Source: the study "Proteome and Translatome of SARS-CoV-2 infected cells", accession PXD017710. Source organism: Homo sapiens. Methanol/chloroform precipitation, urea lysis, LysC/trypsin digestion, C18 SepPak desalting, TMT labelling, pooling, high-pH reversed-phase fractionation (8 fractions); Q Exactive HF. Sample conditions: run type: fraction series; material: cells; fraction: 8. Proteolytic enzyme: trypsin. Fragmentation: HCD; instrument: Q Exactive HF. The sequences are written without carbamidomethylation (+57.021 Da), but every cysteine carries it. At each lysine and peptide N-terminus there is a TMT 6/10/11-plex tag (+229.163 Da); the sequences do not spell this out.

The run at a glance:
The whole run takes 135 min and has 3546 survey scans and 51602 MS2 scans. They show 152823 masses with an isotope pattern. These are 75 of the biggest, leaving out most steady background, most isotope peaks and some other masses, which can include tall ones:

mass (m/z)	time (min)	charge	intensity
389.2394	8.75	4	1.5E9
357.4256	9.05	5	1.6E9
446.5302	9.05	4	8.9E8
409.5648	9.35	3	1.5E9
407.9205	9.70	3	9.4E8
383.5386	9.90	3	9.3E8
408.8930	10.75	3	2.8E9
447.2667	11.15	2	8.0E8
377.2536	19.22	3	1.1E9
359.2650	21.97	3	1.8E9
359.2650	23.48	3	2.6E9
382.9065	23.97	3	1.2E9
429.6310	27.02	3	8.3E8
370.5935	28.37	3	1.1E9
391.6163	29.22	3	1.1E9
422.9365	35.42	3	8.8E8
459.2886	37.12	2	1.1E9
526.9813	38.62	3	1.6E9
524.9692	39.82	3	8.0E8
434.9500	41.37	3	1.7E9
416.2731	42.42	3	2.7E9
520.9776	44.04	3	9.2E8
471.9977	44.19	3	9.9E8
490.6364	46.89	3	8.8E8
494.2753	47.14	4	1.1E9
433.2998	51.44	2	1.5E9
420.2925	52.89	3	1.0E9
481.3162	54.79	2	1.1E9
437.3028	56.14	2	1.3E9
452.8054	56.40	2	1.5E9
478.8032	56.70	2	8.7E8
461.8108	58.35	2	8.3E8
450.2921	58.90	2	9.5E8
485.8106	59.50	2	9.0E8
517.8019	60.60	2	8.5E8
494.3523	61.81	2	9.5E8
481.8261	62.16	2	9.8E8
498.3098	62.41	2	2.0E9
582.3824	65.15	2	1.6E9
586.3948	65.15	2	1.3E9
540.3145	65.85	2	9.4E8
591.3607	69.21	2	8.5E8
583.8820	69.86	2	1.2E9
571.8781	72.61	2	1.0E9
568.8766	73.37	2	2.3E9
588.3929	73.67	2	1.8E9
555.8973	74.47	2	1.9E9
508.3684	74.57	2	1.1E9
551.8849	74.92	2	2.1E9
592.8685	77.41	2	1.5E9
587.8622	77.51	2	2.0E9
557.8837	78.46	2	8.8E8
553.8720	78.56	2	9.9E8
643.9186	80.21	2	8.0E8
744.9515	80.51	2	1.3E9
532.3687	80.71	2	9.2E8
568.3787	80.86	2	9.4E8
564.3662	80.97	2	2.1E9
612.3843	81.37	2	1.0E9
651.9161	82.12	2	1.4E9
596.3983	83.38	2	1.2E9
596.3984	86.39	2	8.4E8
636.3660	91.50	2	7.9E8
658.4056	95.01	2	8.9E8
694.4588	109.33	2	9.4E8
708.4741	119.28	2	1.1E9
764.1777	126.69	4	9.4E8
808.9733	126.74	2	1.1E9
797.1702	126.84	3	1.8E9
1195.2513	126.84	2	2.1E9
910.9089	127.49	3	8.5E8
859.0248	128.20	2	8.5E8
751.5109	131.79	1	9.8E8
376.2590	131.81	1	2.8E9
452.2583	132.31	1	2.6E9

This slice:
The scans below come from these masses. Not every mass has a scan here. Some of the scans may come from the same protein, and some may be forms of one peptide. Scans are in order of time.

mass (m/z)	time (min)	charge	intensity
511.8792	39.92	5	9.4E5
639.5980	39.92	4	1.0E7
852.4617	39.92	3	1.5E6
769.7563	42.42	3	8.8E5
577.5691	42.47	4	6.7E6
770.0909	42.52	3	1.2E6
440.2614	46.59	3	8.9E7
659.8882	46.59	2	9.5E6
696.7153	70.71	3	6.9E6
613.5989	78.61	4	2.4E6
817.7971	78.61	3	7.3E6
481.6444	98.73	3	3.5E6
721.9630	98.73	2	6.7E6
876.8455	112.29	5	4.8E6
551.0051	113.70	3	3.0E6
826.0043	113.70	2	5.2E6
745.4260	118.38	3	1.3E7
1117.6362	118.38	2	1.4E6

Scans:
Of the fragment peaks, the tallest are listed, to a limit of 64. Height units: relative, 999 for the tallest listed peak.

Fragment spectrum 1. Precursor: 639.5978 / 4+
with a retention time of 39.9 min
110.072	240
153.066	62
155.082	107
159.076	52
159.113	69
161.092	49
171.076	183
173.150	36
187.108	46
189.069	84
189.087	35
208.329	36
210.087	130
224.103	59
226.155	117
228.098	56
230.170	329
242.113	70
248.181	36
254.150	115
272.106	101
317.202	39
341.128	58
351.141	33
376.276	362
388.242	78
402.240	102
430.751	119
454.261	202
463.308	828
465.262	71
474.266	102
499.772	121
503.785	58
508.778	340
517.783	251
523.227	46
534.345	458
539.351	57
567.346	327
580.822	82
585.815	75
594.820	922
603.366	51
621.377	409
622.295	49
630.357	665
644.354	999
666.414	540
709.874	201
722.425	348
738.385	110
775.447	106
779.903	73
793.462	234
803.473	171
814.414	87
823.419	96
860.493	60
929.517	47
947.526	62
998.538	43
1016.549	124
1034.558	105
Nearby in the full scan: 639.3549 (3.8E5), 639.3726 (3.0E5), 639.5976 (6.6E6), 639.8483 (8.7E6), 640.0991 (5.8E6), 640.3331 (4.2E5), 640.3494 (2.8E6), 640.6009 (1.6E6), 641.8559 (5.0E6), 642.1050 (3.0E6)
Explained peaks: 644.354 -> b11^2, 594.820 -> b10^2, 463.308 -> y2, 666.414 -> b4, 534.345 -> y3, 621.377 -> y4, 376.276 -> y1, 722.425 -> y5, 508.778 -> b8-H2O^2, 230.170 -> cleaved tag, 567.346 -> b3, 517.783 -> b8^2, 110.072 -> imm(H), 793.462 -> y6, 454.261 -> b2, 709.874 -> b12^2, 171.076 -> internal TS-H2O, 803.473 -> b5, 1016.549 -> b8-H2O, 430.751 -> b6^2, 254.150 -> internal PGV, 738.385 -> b13^2, 155.082 -> internal PG, 775.447 -> y6-H2O, 1034.558 -> b8, 474.266 -> b7^2, 402.240 -> b5^2, 823.419 -> b15-H2O^2, 189.069 -> internal MG, 585.815 -> b10-H2O^2, 779.903 -> b14-H2O^2, 465.262 -> b7-H2O^2, 242.113 -> internal SPG, 159.113 -> internal SV-CO, 947.526 -> b7, 860.493 -> b6, 224.103 -> internal SPG-H2O, 539.351 -> a3, 159.076 -> internal GT, 603.366 -> y4-H2O, 161.092 -> internal TS-CO, 929.517 -> b7-H2O, 187.108 -> internal SV, 317.202 -> b1, 189.087 -> internal TS
Interpretation: SHLVHGSSPGVMGTSVATSASK
Confidence: 99%

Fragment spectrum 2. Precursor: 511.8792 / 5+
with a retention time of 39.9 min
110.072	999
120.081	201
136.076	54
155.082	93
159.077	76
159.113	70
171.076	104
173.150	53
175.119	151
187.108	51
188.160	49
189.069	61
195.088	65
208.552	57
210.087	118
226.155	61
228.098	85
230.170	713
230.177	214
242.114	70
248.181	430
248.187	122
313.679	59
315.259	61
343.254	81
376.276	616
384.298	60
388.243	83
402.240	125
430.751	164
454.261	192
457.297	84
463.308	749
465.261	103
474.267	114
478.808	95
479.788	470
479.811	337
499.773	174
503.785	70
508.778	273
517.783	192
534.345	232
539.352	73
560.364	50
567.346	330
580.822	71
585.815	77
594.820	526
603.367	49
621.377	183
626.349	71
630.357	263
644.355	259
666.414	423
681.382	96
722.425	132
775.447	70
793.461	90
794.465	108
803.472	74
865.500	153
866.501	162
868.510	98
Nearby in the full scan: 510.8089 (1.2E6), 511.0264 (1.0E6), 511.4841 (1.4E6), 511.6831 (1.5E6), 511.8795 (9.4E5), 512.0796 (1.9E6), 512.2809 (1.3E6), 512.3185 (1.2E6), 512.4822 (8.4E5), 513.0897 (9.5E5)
The same neutral mass as scan 1, at another charge and at about the same time. Shared peaks include that scan's b10^2, b11^2, y1, y2, y3, y4, y5 and y6.
Explained peaks: 110.072 -> imm(H), 463.308 -> y2, 230.170 -> cleaved tag, 376.276 -> y1, 594.820 -> b10^2, 666.414 -> b4, 567.346 -> b3, 508.778 -> b8-H2O^2, 644.355 -> b11^2, 534.345 -> y3, 454.261 -> b2, 517.783 -> b8^2, 621.377 -> y4, 430.751 -> b6^2, 722.425 -> y5, 402.240 -> b5^2, 474.267 -> b7^2, 465.261 -> b7-H2O^2, 155.082 -> internal PG, 793.461 -> y6, 585.815 -> b10-H2O^2, 159.077 -> internal GT, 803.472 -> b5, 539.352 -> a3, 159.113 -> internal SV-CO, 775.447 -> y6-H2O, 242.114 -> internal SPG, 195.088 -> internal HG, 189.069 -> internal MG, 187.108 -> internal SV, 603.367 -> y4-H2O
Interpretation: SHLVHGSSPGVMGTSVATSASK
Confidence: 99%

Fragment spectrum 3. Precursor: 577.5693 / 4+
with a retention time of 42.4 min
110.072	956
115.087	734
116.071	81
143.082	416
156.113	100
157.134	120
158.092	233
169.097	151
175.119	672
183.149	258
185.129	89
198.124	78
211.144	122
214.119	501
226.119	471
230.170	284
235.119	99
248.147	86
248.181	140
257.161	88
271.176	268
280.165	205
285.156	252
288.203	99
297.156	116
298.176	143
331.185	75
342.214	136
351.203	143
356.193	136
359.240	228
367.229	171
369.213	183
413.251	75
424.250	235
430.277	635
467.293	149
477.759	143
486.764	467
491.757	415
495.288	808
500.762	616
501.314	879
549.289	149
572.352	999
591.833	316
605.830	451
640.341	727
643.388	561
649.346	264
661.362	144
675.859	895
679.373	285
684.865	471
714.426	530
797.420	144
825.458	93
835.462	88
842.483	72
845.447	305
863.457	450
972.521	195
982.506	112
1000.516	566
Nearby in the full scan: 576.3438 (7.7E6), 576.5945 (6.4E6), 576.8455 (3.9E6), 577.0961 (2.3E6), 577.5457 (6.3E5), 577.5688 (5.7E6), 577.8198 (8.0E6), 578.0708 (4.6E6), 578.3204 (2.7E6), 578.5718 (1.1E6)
Explained peaks: 572.352 -> y6, 110.072 -> imm(H), 675.859 -> b12-H2O^2, 501.314 -> y5, 495.288 -> b3, 115.087 -> internal AA-CO, 640.341 -> b11-H2O^2, 175.119 -> y1, 430.277 -> y4, 500.762 -> b8^2, 1000.516 -> b8, 643.388 -> y7, 714.426 -> y8, 214.119 -> internal AAA, 684.865 -> b12^2, 226.119 -> internal PQ, 605.830 -> b10^2, 863.457 -> b7, 143.082 -> internal AA, 491.757 -> b8-H2O^2, 845.447 -> b7-H2O, 679.373 -> b5, 230.170 -> cleaved tag, 271.176 -> y2-NH3, 649.346 -> b11^2, 183.149 -> internal PI-CO, 285.156 -> internal AAAA, 424.250 -> b2, 158.092 -> y1-NH3, 359.240 -> y3, 280.165 -> internal PIS-H2O, 972.521 -> a8, 369.213 -> internal PISA, 367.229 -> b1, 169.097 -> internal AP, 549.289 -> b9^2, 467.293 -> a3, 797.420 -> b14^2, 661.362 -> b5-H2O, 298.176 -> internal PIS, 342.214 -> y3-NH3, 211.144 -> internal PI, 157.134 -> internal AL-CO, 297.156 -> internal APQ, 982.506 -> b8-H2O, 235.119 -> internal HP, 288.203 -> y2, 825.458 -> y9-NH3, 185.129 -> internal AL, 835.462 -> a7, 248.147 -> b3^2, 198.124 -> internal PQ-CO, 413.251 -> y4-NH3, 331.185 -> b5-H2O^2, 842.483 -> y9
Interpretation: HGAPSPSHPISAPQAAAAAALR
Confidence: 99%

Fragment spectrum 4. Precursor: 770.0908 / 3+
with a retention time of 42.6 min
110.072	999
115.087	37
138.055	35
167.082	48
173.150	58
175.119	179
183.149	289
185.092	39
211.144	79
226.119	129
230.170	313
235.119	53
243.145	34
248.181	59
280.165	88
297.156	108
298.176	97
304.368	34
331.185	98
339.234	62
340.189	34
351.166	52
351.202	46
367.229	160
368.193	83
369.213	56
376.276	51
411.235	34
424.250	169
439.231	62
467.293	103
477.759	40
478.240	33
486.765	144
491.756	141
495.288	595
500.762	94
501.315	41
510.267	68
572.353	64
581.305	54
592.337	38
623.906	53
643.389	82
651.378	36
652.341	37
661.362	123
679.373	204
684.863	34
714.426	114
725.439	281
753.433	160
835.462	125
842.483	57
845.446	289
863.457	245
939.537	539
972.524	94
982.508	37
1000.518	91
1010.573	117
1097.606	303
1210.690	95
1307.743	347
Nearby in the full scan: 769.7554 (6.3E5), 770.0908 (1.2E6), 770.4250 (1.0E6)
Explained peaks: 110.072 -> imm(H), 495.288 -> b3, 939.537 -> y10, 1307.743 -> y14, 230.170 -> cleaved tag, 1097.606 -> y12, 845.446 -> b7-H2O, 183.149 -> internal PI-CO, 863.457 -> b7, 679.373 -> b5, 175.119 -> y1, 424.250 -> b2, 367.229 -> b1, 491.756 -> b8-H2O^2, 226.119 -> internal PQ, 835.462 -> a7, 661.362 -> b5-H2O, 1010.573 -> y11, 714.426 -> y8, 297.156 -> internal APQ, 467.293 -> a3, 331.185 -> b5-H2O^2, 298.176 -> internal PIS, 1210.690 -> y13, 972.524 -> a8, 500.762 -> b8^2, 1000.518 -> b8, 280.165 -> internal PIS-H2O, 368.193 -> internal APQA, 643.389 -> y7, 211.144 -> internal PI, 510.267 -> internal PQAAAA, 572.353 -> y6, 339.234 -> a1, 439.231 -> internal PQAAA, 842.483 -> y9, 369.213 -> internal PISA, 235.119 -> internal HP, 167.082 -> internal PS-H2O, 501.315 -> y5, 185.092 -> internal PS, 592.337 -> b4, 982.508 -> b8-H2O, 651.378 -> a5, 340.189 -> b5^2, 684.863 -> b12^2
Interpretation: HGAPSPSHPISAPQAAAAAALR with an M+1 precursor
Confidence: 99%

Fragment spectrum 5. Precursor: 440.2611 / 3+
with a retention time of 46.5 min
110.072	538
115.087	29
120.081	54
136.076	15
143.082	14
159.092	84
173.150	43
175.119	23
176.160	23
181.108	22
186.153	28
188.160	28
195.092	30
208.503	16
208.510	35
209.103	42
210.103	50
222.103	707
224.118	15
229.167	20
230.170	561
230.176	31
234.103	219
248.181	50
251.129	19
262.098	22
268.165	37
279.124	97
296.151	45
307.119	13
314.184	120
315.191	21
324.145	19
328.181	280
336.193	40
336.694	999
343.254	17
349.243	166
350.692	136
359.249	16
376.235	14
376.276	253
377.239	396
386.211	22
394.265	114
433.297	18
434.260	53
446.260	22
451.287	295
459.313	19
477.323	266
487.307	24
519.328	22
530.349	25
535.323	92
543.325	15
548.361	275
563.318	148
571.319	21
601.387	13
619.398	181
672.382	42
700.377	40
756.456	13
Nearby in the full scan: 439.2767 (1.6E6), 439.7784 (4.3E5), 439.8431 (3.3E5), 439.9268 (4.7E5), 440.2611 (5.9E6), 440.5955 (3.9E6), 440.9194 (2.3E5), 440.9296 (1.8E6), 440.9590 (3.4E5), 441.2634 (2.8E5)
Explained peaks: 230.170 -> cleaved tag, 110.072 -> imm(H), 377.239 -> b1, 548.361 -> y3, 477.323 -> y2, 376.276 -> y1, 619.398 -> y4, 349.243 -> a1, 563.318 -> b2, 350.692 -> b3^2, 535.323 -> a2, 159.092 -> imm(W), 120.081 -> imm(F), 434.260 -> precursor-H2O^3, 672.382 -> a3, 700.377 -> b3, 530.349 -> y3-H2O, 386.211 -> b4^2, 459.313 -> y2-H2O, 359.249 -> y1-NH3, 756.456 -> y5, 601.387 -> y4-H2O
Interpretation: FWHAATK
Confidence: 99%

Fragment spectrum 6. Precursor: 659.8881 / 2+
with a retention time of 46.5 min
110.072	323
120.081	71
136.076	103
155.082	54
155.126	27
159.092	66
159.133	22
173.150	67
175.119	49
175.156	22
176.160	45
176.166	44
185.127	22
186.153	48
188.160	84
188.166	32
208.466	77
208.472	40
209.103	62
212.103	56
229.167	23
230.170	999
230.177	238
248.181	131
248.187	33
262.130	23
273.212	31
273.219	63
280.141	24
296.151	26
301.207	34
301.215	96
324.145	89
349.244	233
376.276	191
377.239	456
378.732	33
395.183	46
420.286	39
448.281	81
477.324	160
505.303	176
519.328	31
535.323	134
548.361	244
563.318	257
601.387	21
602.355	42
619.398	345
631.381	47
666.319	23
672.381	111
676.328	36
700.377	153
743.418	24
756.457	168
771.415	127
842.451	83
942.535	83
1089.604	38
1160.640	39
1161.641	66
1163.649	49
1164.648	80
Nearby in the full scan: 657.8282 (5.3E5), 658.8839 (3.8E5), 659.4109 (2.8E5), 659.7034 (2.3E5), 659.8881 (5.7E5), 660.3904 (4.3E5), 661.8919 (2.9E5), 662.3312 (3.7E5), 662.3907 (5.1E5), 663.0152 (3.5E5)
Same neutral mass as scan 5, at another charge and at about the same time. Recurring here: that scan's b1, b2, b3, y1, y2, y3, y4 and y5.
Explained peaks: 230.170 -> cleaved tag, 377.239 -> b1, 619.398 -> y4, 110.072 -> imm(H), 563.318 -> b2, 548.361 -> y3, 349.244 -> a1, 376.276 -> y1, 756.457 -> y5, 477.324 -> y2, 700.377 -> b3, 535.323 -> a2, 771.415 -> b4, 672.381 -> a3, 324.145 -> internal WH, 842.451 -> b5, 942.535 -> y6, 120.081 -> imm(F), 159.092 -> imm(W), 209.103 -> internal HA, 395.183 -> internal WHA, 378.732 -> y5^2, 296.151 -> internal WH-CO, 280.141 -> internal HAA, 743.418 -> a4, 601.387 -> y4-H2O
Interpretation: FWHAATK
Confidence: 99%

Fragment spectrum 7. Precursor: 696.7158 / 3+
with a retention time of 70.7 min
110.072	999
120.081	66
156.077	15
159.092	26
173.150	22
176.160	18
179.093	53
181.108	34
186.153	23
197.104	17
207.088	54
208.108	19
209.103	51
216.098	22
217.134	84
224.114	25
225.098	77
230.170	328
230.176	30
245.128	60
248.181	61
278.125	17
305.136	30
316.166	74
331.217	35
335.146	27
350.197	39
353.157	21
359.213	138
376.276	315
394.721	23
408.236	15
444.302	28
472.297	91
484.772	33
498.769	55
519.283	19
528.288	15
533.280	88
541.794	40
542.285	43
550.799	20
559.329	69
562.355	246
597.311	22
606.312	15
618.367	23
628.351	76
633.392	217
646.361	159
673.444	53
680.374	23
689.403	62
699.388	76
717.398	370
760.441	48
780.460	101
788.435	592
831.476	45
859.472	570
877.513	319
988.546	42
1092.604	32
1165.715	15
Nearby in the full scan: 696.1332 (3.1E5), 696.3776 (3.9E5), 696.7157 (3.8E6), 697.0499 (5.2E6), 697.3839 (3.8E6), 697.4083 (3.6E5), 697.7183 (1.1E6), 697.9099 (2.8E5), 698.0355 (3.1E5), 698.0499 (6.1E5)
Explained peaks: 110.072 -> imm(H), 788.435 -> b6, 859.472 -> b7, 717.398 -> b5, 230.170 -> cleaved tag, 877.513 -> y5, 376.276 -> y1, 562.355 -> y2, 633.392 -> y3, 646.361 -> b4, 359.213 -> b1, 780.460 -> y4, 472.297 -> b2, 533.280 -> b9-H2O^2, 217.134 -> internal PF-CO, 225.098 -> internal HS, 628.351 -> b4-H2O, 699.388 -> b5-H2O, 316.166 -> internal PFA, 559.329 -> b3, 120.081 -> imm(F), 689.403 -> a5, 245.128 -> internal PF, 498.769 -> b8^2, 207.088 -> internal HS-H2O, 209.103 -> internal AH, 760.441 -> a6, 831.476 -> a7, 542.285 -> b9^2, 988.546 -> y6-NH3, 331.217 -> a1, 181.108 -> internal AH-CO, 1092.604 -> y7, 444.302 -> a2, 335.146 -> internal HSQ-H2O, 159.092 -> imm(W), 618.367 -> a4, 216.098 -> internal SQ, 597.311 -> b10-H2O^2, 353.157 -> internal HSQ, 197.104 -> internal HS-CO, 606.312 -> b10^2
Interpretation: EISSAAAHSQPFAWK
Confidence: 99%

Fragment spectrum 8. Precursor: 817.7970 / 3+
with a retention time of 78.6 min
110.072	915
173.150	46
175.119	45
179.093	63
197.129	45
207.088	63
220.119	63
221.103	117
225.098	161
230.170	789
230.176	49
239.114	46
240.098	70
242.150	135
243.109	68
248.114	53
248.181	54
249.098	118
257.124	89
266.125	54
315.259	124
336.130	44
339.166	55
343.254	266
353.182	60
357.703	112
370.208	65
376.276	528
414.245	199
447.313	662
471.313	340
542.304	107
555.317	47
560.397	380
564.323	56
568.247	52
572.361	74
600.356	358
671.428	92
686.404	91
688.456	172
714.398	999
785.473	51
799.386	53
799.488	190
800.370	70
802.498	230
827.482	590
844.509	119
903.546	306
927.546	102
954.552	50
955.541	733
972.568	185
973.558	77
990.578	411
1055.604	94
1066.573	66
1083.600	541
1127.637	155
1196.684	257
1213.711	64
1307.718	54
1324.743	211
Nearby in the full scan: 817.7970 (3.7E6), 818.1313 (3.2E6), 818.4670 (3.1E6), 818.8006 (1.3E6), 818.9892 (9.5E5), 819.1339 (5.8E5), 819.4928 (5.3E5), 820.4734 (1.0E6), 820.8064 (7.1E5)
Explained peaks: 714.398 -> b4, 110.072 -> imm(H), 230.170 -> cleaved tag, 955.541 -> b6, 447.313 -> y2, 827.482 -> b5, 1083.600 -> b7, 376.276 -> y1, 990.578 -> y7, 560.397 -> y3, 600.356 -> b3, 471.313 -> b2, 903.546 -> y6, 343.254 -> b1, 1196.684 -> b8, 802.498 -> y5, 1324.743 -> b9, 799.488 -> a5, 972.568 -> y7-H2O, 688.456 -> y4, 225.098 -> internal HS, 1127.637 -> y8, 242.150 -> internal LQ, 315.259 -> a1, 927.546 -> a6, 1055.604 -> a7, 671.428 -> y4-NH3, 686.404 -> a4, 257.124 -> internal QQ, 973.558 -> y7-NH3, 572.361 -> a3, 243.109 -> internal NQ, 1066.573 -> b7-NH3, 370.208 -> internal LQQ, 207.088 -> internal HS-H2O, 564.323 -> y8^2, 1307.718 -> b9-NH3, 266.125 -> internal QH, 785.473 -> y5-NH3, 555.317 -> y8-H2O^2
Interpretation: LQENLQQLQHSTNQLAK
Confidence: 99%

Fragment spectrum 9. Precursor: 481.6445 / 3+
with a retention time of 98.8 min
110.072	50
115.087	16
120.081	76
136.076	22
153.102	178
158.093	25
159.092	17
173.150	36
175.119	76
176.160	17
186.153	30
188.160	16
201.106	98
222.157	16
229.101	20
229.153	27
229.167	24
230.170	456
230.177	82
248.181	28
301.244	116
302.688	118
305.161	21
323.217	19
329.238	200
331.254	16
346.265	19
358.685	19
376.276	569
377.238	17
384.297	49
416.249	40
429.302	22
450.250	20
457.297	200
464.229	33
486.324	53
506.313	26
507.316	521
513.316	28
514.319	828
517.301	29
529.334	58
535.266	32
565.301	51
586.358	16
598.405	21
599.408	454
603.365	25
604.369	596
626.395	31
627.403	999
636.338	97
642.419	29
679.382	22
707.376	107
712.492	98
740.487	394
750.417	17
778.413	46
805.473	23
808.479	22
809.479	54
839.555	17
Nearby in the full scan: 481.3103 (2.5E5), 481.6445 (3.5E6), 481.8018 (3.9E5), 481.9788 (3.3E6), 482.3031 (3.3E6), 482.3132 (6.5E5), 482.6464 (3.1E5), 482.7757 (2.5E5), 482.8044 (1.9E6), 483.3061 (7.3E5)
Explained peaks: 627.403 -> b4, 514.319 -> b3, 604.369 -> y3, 376.276 -> y1, 507.316 -> y2, 230.170 -> cleaved tag, 599.408 -> a4, 740.487 -> b5, 457.297 -> b2, 329.238 -> b1, 302.688 -> y3^2, 301.244 -> a1, 712.492 -> a5, 201.106 -> internal PM-CO, 486.324 -> a3, 429.302 -> a2, 229.101 -> internal PM, 839.555 -> b6, 586.358 -> y3-H2O
Interpretation: VQGLLVPMK
Confidence: 99%

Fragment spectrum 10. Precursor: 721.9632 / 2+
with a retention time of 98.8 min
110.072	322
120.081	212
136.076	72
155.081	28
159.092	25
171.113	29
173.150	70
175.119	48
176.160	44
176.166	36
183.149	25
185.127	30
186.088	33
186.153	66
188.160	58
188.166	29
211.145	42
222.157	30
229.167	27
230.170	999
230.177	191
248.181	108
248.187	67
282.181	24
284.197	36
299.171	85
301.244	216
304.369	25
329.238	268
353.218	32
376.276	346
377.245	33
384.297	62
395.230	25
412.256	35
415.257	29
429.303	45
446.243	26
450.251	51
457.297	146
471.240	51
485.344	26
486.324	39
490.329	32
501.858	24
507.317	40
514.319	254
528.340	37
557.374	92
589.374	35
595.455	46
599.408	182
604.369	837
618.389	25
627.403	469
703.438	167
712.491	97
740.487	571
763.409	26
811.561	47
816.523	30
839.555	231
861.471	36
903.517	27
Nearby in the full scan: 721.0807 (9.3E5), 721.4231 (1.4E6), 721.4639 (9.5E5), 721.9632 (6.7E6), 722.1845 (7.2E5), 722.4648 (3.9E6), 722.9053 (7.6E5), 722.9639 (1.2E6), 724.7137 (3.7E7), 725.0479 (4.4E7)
The same neutral mass as scan 9, in a different charge state and at about the same time. The peaks in common include that scan's b2, b3, b4, b5, b6, y1, y2 and y3.
Explained peaks: 230.170 -> cleaved tag, 604.369 -> y3, 740.487 -> b5, 627.403 -> b4, 376.276 -> y1, 329.238 -> b1, 514.319 -> b3, 839.555 -> b6, 301.244 -> a1, 599.408 -> a4, 703.438 -> y4, 457.297 -> b2, 712.491 -> a5, 299.171 -> internal QGL, 811.561 -> a6, 429.303 -> a2, 507.317 -> y2, 486.324 -> a3, 284.197 -> internal GLL, 412.256 -> internal QGLL, 186.088 -> internal QG, 816.523 -> y5, 171.113 -> internal GL
Interpretation: VQGLLVPMK
Confidence: 99%

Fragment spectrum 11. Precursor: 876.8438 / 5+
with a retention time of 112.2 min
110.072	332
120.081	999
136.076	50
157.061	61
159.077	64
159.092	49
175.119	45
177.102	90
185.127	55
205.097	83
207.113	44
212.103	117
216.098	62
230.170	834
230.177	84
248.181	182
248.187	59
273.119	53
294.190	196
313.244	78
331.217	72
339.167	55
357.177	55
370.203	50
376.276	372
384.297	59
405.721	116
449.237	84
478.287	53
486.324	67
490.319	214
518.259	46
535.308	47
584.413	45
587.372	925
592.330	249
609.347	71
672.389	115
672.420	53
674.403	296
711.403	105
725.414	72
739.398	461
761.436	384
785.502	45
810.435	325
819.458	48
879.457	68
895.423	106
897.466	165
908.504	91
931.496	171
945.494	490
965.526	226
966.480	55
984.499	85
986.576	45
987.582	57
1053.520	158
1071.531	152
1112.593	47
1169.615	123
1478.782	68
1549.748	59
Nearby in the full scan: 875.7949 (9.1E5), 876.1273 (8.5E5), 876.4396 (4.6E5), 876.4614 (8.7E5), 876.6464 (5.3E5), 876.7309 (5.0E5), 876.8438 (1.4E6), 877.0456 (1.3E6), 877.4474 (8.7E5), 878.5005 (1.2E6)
Explained peaks: 120.081 -> imm(F), 587.372 -> y3, 230.170 -> cleaved tag, 945.494 -> b14^2, 739.398 -> b5, 761.436 -> y5, 376.276 -> y1, 810.435 -> b6, 674.403 -> y4, 592.330 -> b4, 965.526 -> y7, 490.319 -> y2, 294.190 -> y3^2, 897.466 -> b7, 1053.520 -> b9-H2O, 1071.531 -> b9, 1169.615 -> y9, 212.103 -> internal PN, 672.389 -> internal GEQK, 711.403 -> a5, 908.504 -> y6, 177.102 -> internal FG-CO, 984.499 -> b8, 205.097 -> internal FG, 331.217 -> b1, 879.457 -> b7-H2O, 486.324 -> internal QK, 159.077 -> internal AS, 216.098 -> internal SQ, 357.177 -> internal PTGT, 966.480 -> b8-H2O, 478.287 -> b2, 273.119 -> internal SQG, 1112.593 -> y8, 535.308 -> b3
Interpretation: TFGGFASSSFGEQKPTGTFSSGGGSVASQGFGFSSPNK with an M+1 precursor
Confidence: 98%

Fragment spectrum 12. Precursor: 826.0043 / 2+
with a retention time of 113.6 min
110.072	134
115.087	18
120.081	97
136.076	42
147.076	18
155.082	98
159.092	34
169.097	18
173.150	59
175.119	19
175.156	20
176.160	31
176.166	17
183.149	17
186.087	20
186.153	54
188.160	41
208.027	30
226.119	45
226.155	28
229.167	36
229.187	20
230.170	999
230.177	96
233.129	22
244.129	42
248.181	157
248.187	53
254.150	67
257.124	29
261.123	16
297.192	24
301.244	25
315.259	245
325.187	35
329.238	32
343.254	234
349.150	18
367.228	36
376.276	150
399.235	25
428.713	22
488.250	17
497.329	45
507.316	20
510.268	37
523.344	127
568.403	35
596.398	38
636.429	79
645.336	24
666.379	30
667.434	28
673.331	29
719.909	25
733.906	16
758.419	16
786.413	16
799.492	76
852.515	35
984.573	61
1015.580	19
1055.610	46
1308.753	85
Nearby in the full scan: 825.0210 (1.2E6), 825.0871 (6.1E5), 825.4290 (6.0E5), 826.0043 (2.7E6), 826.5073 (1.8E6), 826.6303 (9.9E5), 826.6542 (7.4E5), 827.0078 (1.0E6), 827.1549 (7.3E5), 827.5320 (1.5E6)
Explained peaks: 230.170 -> cleaved tag, 315.259 -> a1, 343.254 -> b1, 376.276 -> y1, 523.344 -> y2, 120.081 -> imm(F), 1308.753 -> y10, 636.429 -> y3, 799.492 -> y4, 254.150 -> internal PGV, 984.573 -> y6, 1055.610 -> y7, 497.329 -> b3, 136.076 -> imm(Y), 596.398 -> b4, 510.268 -> internal PGVAGQ, 325.187 -> internal PGVA, 568.403 -> a4, 852.515 -> b7, 257.124 -> internal AGQ, 667.434 -> b5, 1015.580 -> b8, 349.150 -> internal GQY
Interpretation: LPGVAGQYLFK
Confidence: 99%

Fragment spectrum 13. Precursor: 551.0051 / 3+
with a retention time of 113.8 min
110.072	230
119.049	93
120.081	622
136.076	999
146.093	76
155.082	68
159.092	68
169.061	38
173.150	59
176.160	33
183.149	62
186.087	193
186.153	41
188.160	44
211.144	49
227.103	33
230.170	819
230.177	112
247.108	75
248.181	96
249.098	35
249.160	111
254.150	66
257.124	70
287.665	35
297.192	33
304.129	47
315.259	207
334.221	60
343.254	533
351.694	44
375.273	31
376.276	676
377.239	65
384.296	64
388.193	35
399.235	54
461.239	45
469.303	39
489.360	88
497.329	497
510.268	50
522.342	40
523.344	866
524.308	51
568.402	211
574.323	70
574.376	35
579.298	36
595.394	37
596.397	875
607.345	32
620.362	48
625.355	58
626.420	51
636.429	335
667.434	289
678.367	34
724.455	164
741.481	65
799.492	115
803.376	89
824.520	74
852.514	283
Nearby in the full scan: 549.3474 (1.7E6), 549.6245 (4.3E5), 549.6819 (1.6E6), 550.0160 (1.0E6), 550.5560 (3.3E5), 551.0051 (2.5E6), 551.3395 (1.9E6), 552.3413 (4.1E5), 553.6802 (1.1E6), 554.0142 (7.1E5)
Same neutral mass as scan 12, at another charge and at about the same time. Recurring here: scan 12's b3, b4, b5, b7, y1, y2, y3 and y4.
Explained peaks: 136.076 -> imm(Y), 596.397 -> b4, 523.344 -> y2, 230.170 -> cleaved tag, 376.276 -> y1, 120.081 -> imm(F), 343.254 -> b1, 497.329 -> b3, 636.429 -> y3, 667.434 -> b5, 852.514 -> b7, 568.402 -> a4, 315.259 -> a1, 186.087 -> internal GQ, 724.455 -> b6, 799.492 -> y4, 824.520 -> a7, 257.124 -> internal AGQ, 155.082 -> internal PG, 254.150 -> internal PGV, 510.268 -> internal PGVAGQ
Interpretation: LPGVAGQYLFK
Confidence: 99%

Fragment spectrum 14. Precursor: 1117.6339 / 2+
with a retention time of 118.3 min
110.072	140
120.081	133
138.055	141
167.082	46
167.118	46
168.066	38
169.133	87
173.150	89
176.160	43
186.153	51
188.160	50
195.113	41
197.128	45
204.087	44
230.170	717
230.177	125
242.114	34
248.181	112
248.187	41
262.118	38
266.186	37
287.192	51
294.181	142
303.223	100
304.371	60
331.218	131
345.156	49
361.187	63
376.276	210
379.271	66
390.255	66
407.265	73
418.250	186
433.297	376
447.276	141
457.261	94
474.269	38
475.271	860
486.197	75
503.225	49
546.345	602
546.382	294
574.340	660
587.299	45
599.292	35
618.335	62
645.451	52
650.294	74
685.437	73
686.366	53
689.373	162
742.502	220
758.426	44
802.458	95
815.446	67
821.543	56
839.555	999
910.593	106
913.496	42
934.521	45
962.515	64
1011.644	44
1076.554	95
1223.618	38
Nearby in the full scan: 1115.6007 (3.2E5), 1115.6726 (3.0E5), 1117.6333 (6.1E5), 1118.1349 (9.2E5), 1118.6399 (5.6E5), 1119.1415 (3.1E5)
Explained peaks: 839.555 -> y6, 475.271 -> b3, 230.170 -> cleaved tag, 574.340 -> b4, 546.345 -> a4, 433.297 -> y2, 546.382 -> y3, 742.502 -> y5, 376.276 -> y1, 418.250 -> b2, 294.181 -> internal PPV, 447.276 -> a3, 120.081 -> imm(F), 331.218 -> b1, 910.593 -> y7, 303.223 -> a1, 1076.554 -> b9, 457.261 -> b3-H2O, 169.133 -> internal VP-CO, 650.294 -> internal PSGFNF, 407.265 -> internal PPVL, 815.446 -> b7, 390.255 -> a2, 962.515 -> b8, 645.451 -> y4, 503.225 -> internal PSGFN, 167.118 -> internal PP-CO, 934.521 -> a8, 197.128 -> internal VP, 1011.644 -> y8, 758.426 -> b6, 195.113 -> internal PP, 262.118 -> internal FN, 1223.618 -> b10, 242.114 -> internal PSG
Interpretation: TSGVPSGFNFTAPPVLGK
Confidence: 99%

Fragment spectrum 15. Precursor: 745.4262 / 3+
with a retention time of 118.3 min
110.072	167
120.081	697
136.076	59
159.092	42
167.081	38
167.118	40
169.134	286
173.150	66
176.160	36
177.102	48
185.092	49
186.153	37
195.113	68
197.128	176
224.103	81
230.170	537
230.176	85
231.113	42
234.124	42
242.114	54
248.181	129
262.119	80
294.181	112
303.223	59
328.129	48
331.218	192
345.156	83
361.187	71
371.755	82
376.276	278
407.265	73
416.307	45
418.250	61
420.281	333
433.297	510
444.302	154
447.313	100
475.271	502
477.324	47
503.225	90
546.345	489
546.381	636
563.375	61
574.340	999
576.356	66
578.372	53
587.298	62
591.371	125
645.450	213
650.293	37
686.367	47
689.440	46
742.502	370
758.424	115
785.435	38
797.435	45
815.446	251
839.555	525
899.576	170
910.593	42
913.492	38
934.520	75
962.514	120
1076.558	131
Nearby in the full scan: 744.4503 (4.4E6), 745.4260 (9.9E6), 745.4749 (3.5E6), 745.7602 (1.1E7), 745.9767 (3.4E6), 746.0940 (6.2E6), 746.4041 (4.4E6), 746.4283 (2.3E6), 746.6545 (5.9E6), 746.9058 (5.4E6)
Same neutral mass as scan 14, in a different charge state and at about the same time. Recurring here: scan 14's b9, y1, y2, y3, y4, y5, y6 and y7.
Explained peaks: 574.340 -> b4, 120.081 -> imm(F), 546.381 -> y3, 230.170 -> cleaved tag, 839.555 -> y6, 433.297 -> y2, 475.271 -> b3, 546.345 -> a4, 742.502 -> y5, 420.281 -> y6^2, 169.134 -> internal VP-CO, 376.276 -> y1, 815.446 -> b7, 645.450 -> y4, 331.218 -> b1, 197.128 -> internal VP, 1076.558 -> b9, 962.514 -> b8, 758.424 -> b6, 294.181 -> internal PPV, 503.225 -> internal PSGFN, 371.755 -> y5^2, 224.103 -> internal PSG-H2O, 262.119 -> internal FN, 934.520 -> a8, 407.265 -> internal PPVL, 195.113 -> internal PP, 418.250 -> b2, 303.223 -> a1, 242.114 -> internal PSG, 185.092 -> internal PS, 797.435 -> b7-H2O, 910.593 -> y7, 234.124 -> internal FN-CO, 167.118 -> internal PP-CO, 167.081 -> internal PS-H2O, 650.293 -> internal PSGFNF
Interpretation: TSGVPSGFNFTAPPVLGK
Confidence: 99%
Probably co-isolated: TLFPLIEAK (2+), giving 444.302 -> b2, 447.313 -> y2, 576.356 -> y3, 591.371 -> b3, 689.440 -> y4, 899.576 -> y6

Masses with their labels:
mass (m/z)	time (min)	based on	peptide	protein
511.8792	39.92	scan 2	SHLVHGSSPGVMGTSVATSASK	NUP214
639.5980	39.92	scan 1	SHLVHGSSPGVMGTSVATSASK	NUP214
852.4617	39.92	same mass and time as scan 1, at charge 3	SHLVHGSSPGVMGTSVATSASK	NUP214
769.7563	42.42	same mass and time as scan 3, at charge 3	HGAPSPSHPISAPQAAAAAALR	NUP214
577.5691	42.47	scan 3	HGAPSPSHPISAPQAAAAAALR	NUP214
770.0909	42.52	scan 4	HGAPSPSHPISAPQAAAAAALR with an M+1 precursor	NUP214
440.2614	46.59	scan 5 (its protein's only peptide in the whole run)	FWHAATK	RER1 (rests on one peptide)
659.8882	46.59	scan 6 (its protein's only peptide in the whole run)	FWHAATK	RER1 (rests on one peptide)
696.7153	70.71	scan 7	EISSAAAHSQPFAWK	GEMIN4
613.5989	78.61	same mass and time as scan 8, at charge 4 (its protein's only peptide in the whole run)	LQENLQQLQHSTNQLAK	STX12 (rests on one peptide)
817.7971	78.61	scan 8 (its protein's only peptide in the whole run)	LQENLQQLQHSTNQLAK	STX12 (rests on one peptide)
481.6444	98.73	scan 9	VQGLLVPMK	NUP214
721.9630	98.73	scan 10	VQGLLVPMK	NUP214
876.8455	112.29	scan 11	TFGGFASSSFGEQKPTGTFSSGGGSVASQGFGFSSPNK with an M+1 precursor	NUP214
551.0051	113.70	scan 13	LPGVAGQYLFK	METTL16
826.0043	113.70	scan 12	LPGVAGQYLFK	METTL16
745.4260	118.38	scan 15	TSGVPSGFNFTAPPVLGK	NUP214
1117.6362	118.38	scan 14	TSGVPSGFNFTAPPVLGK	NUP214

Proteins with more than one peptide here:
- Scans 1, 2, 3, 4, 9, 10, 11, 14 and 15: 5 peptides of Nuclear pore complex protein Nup214 (NUP214, P35658). These scans cover residues 84-92, 1038-1059, 1077-1098, 1365-1382 and 1929-1966 of its 2090 residues.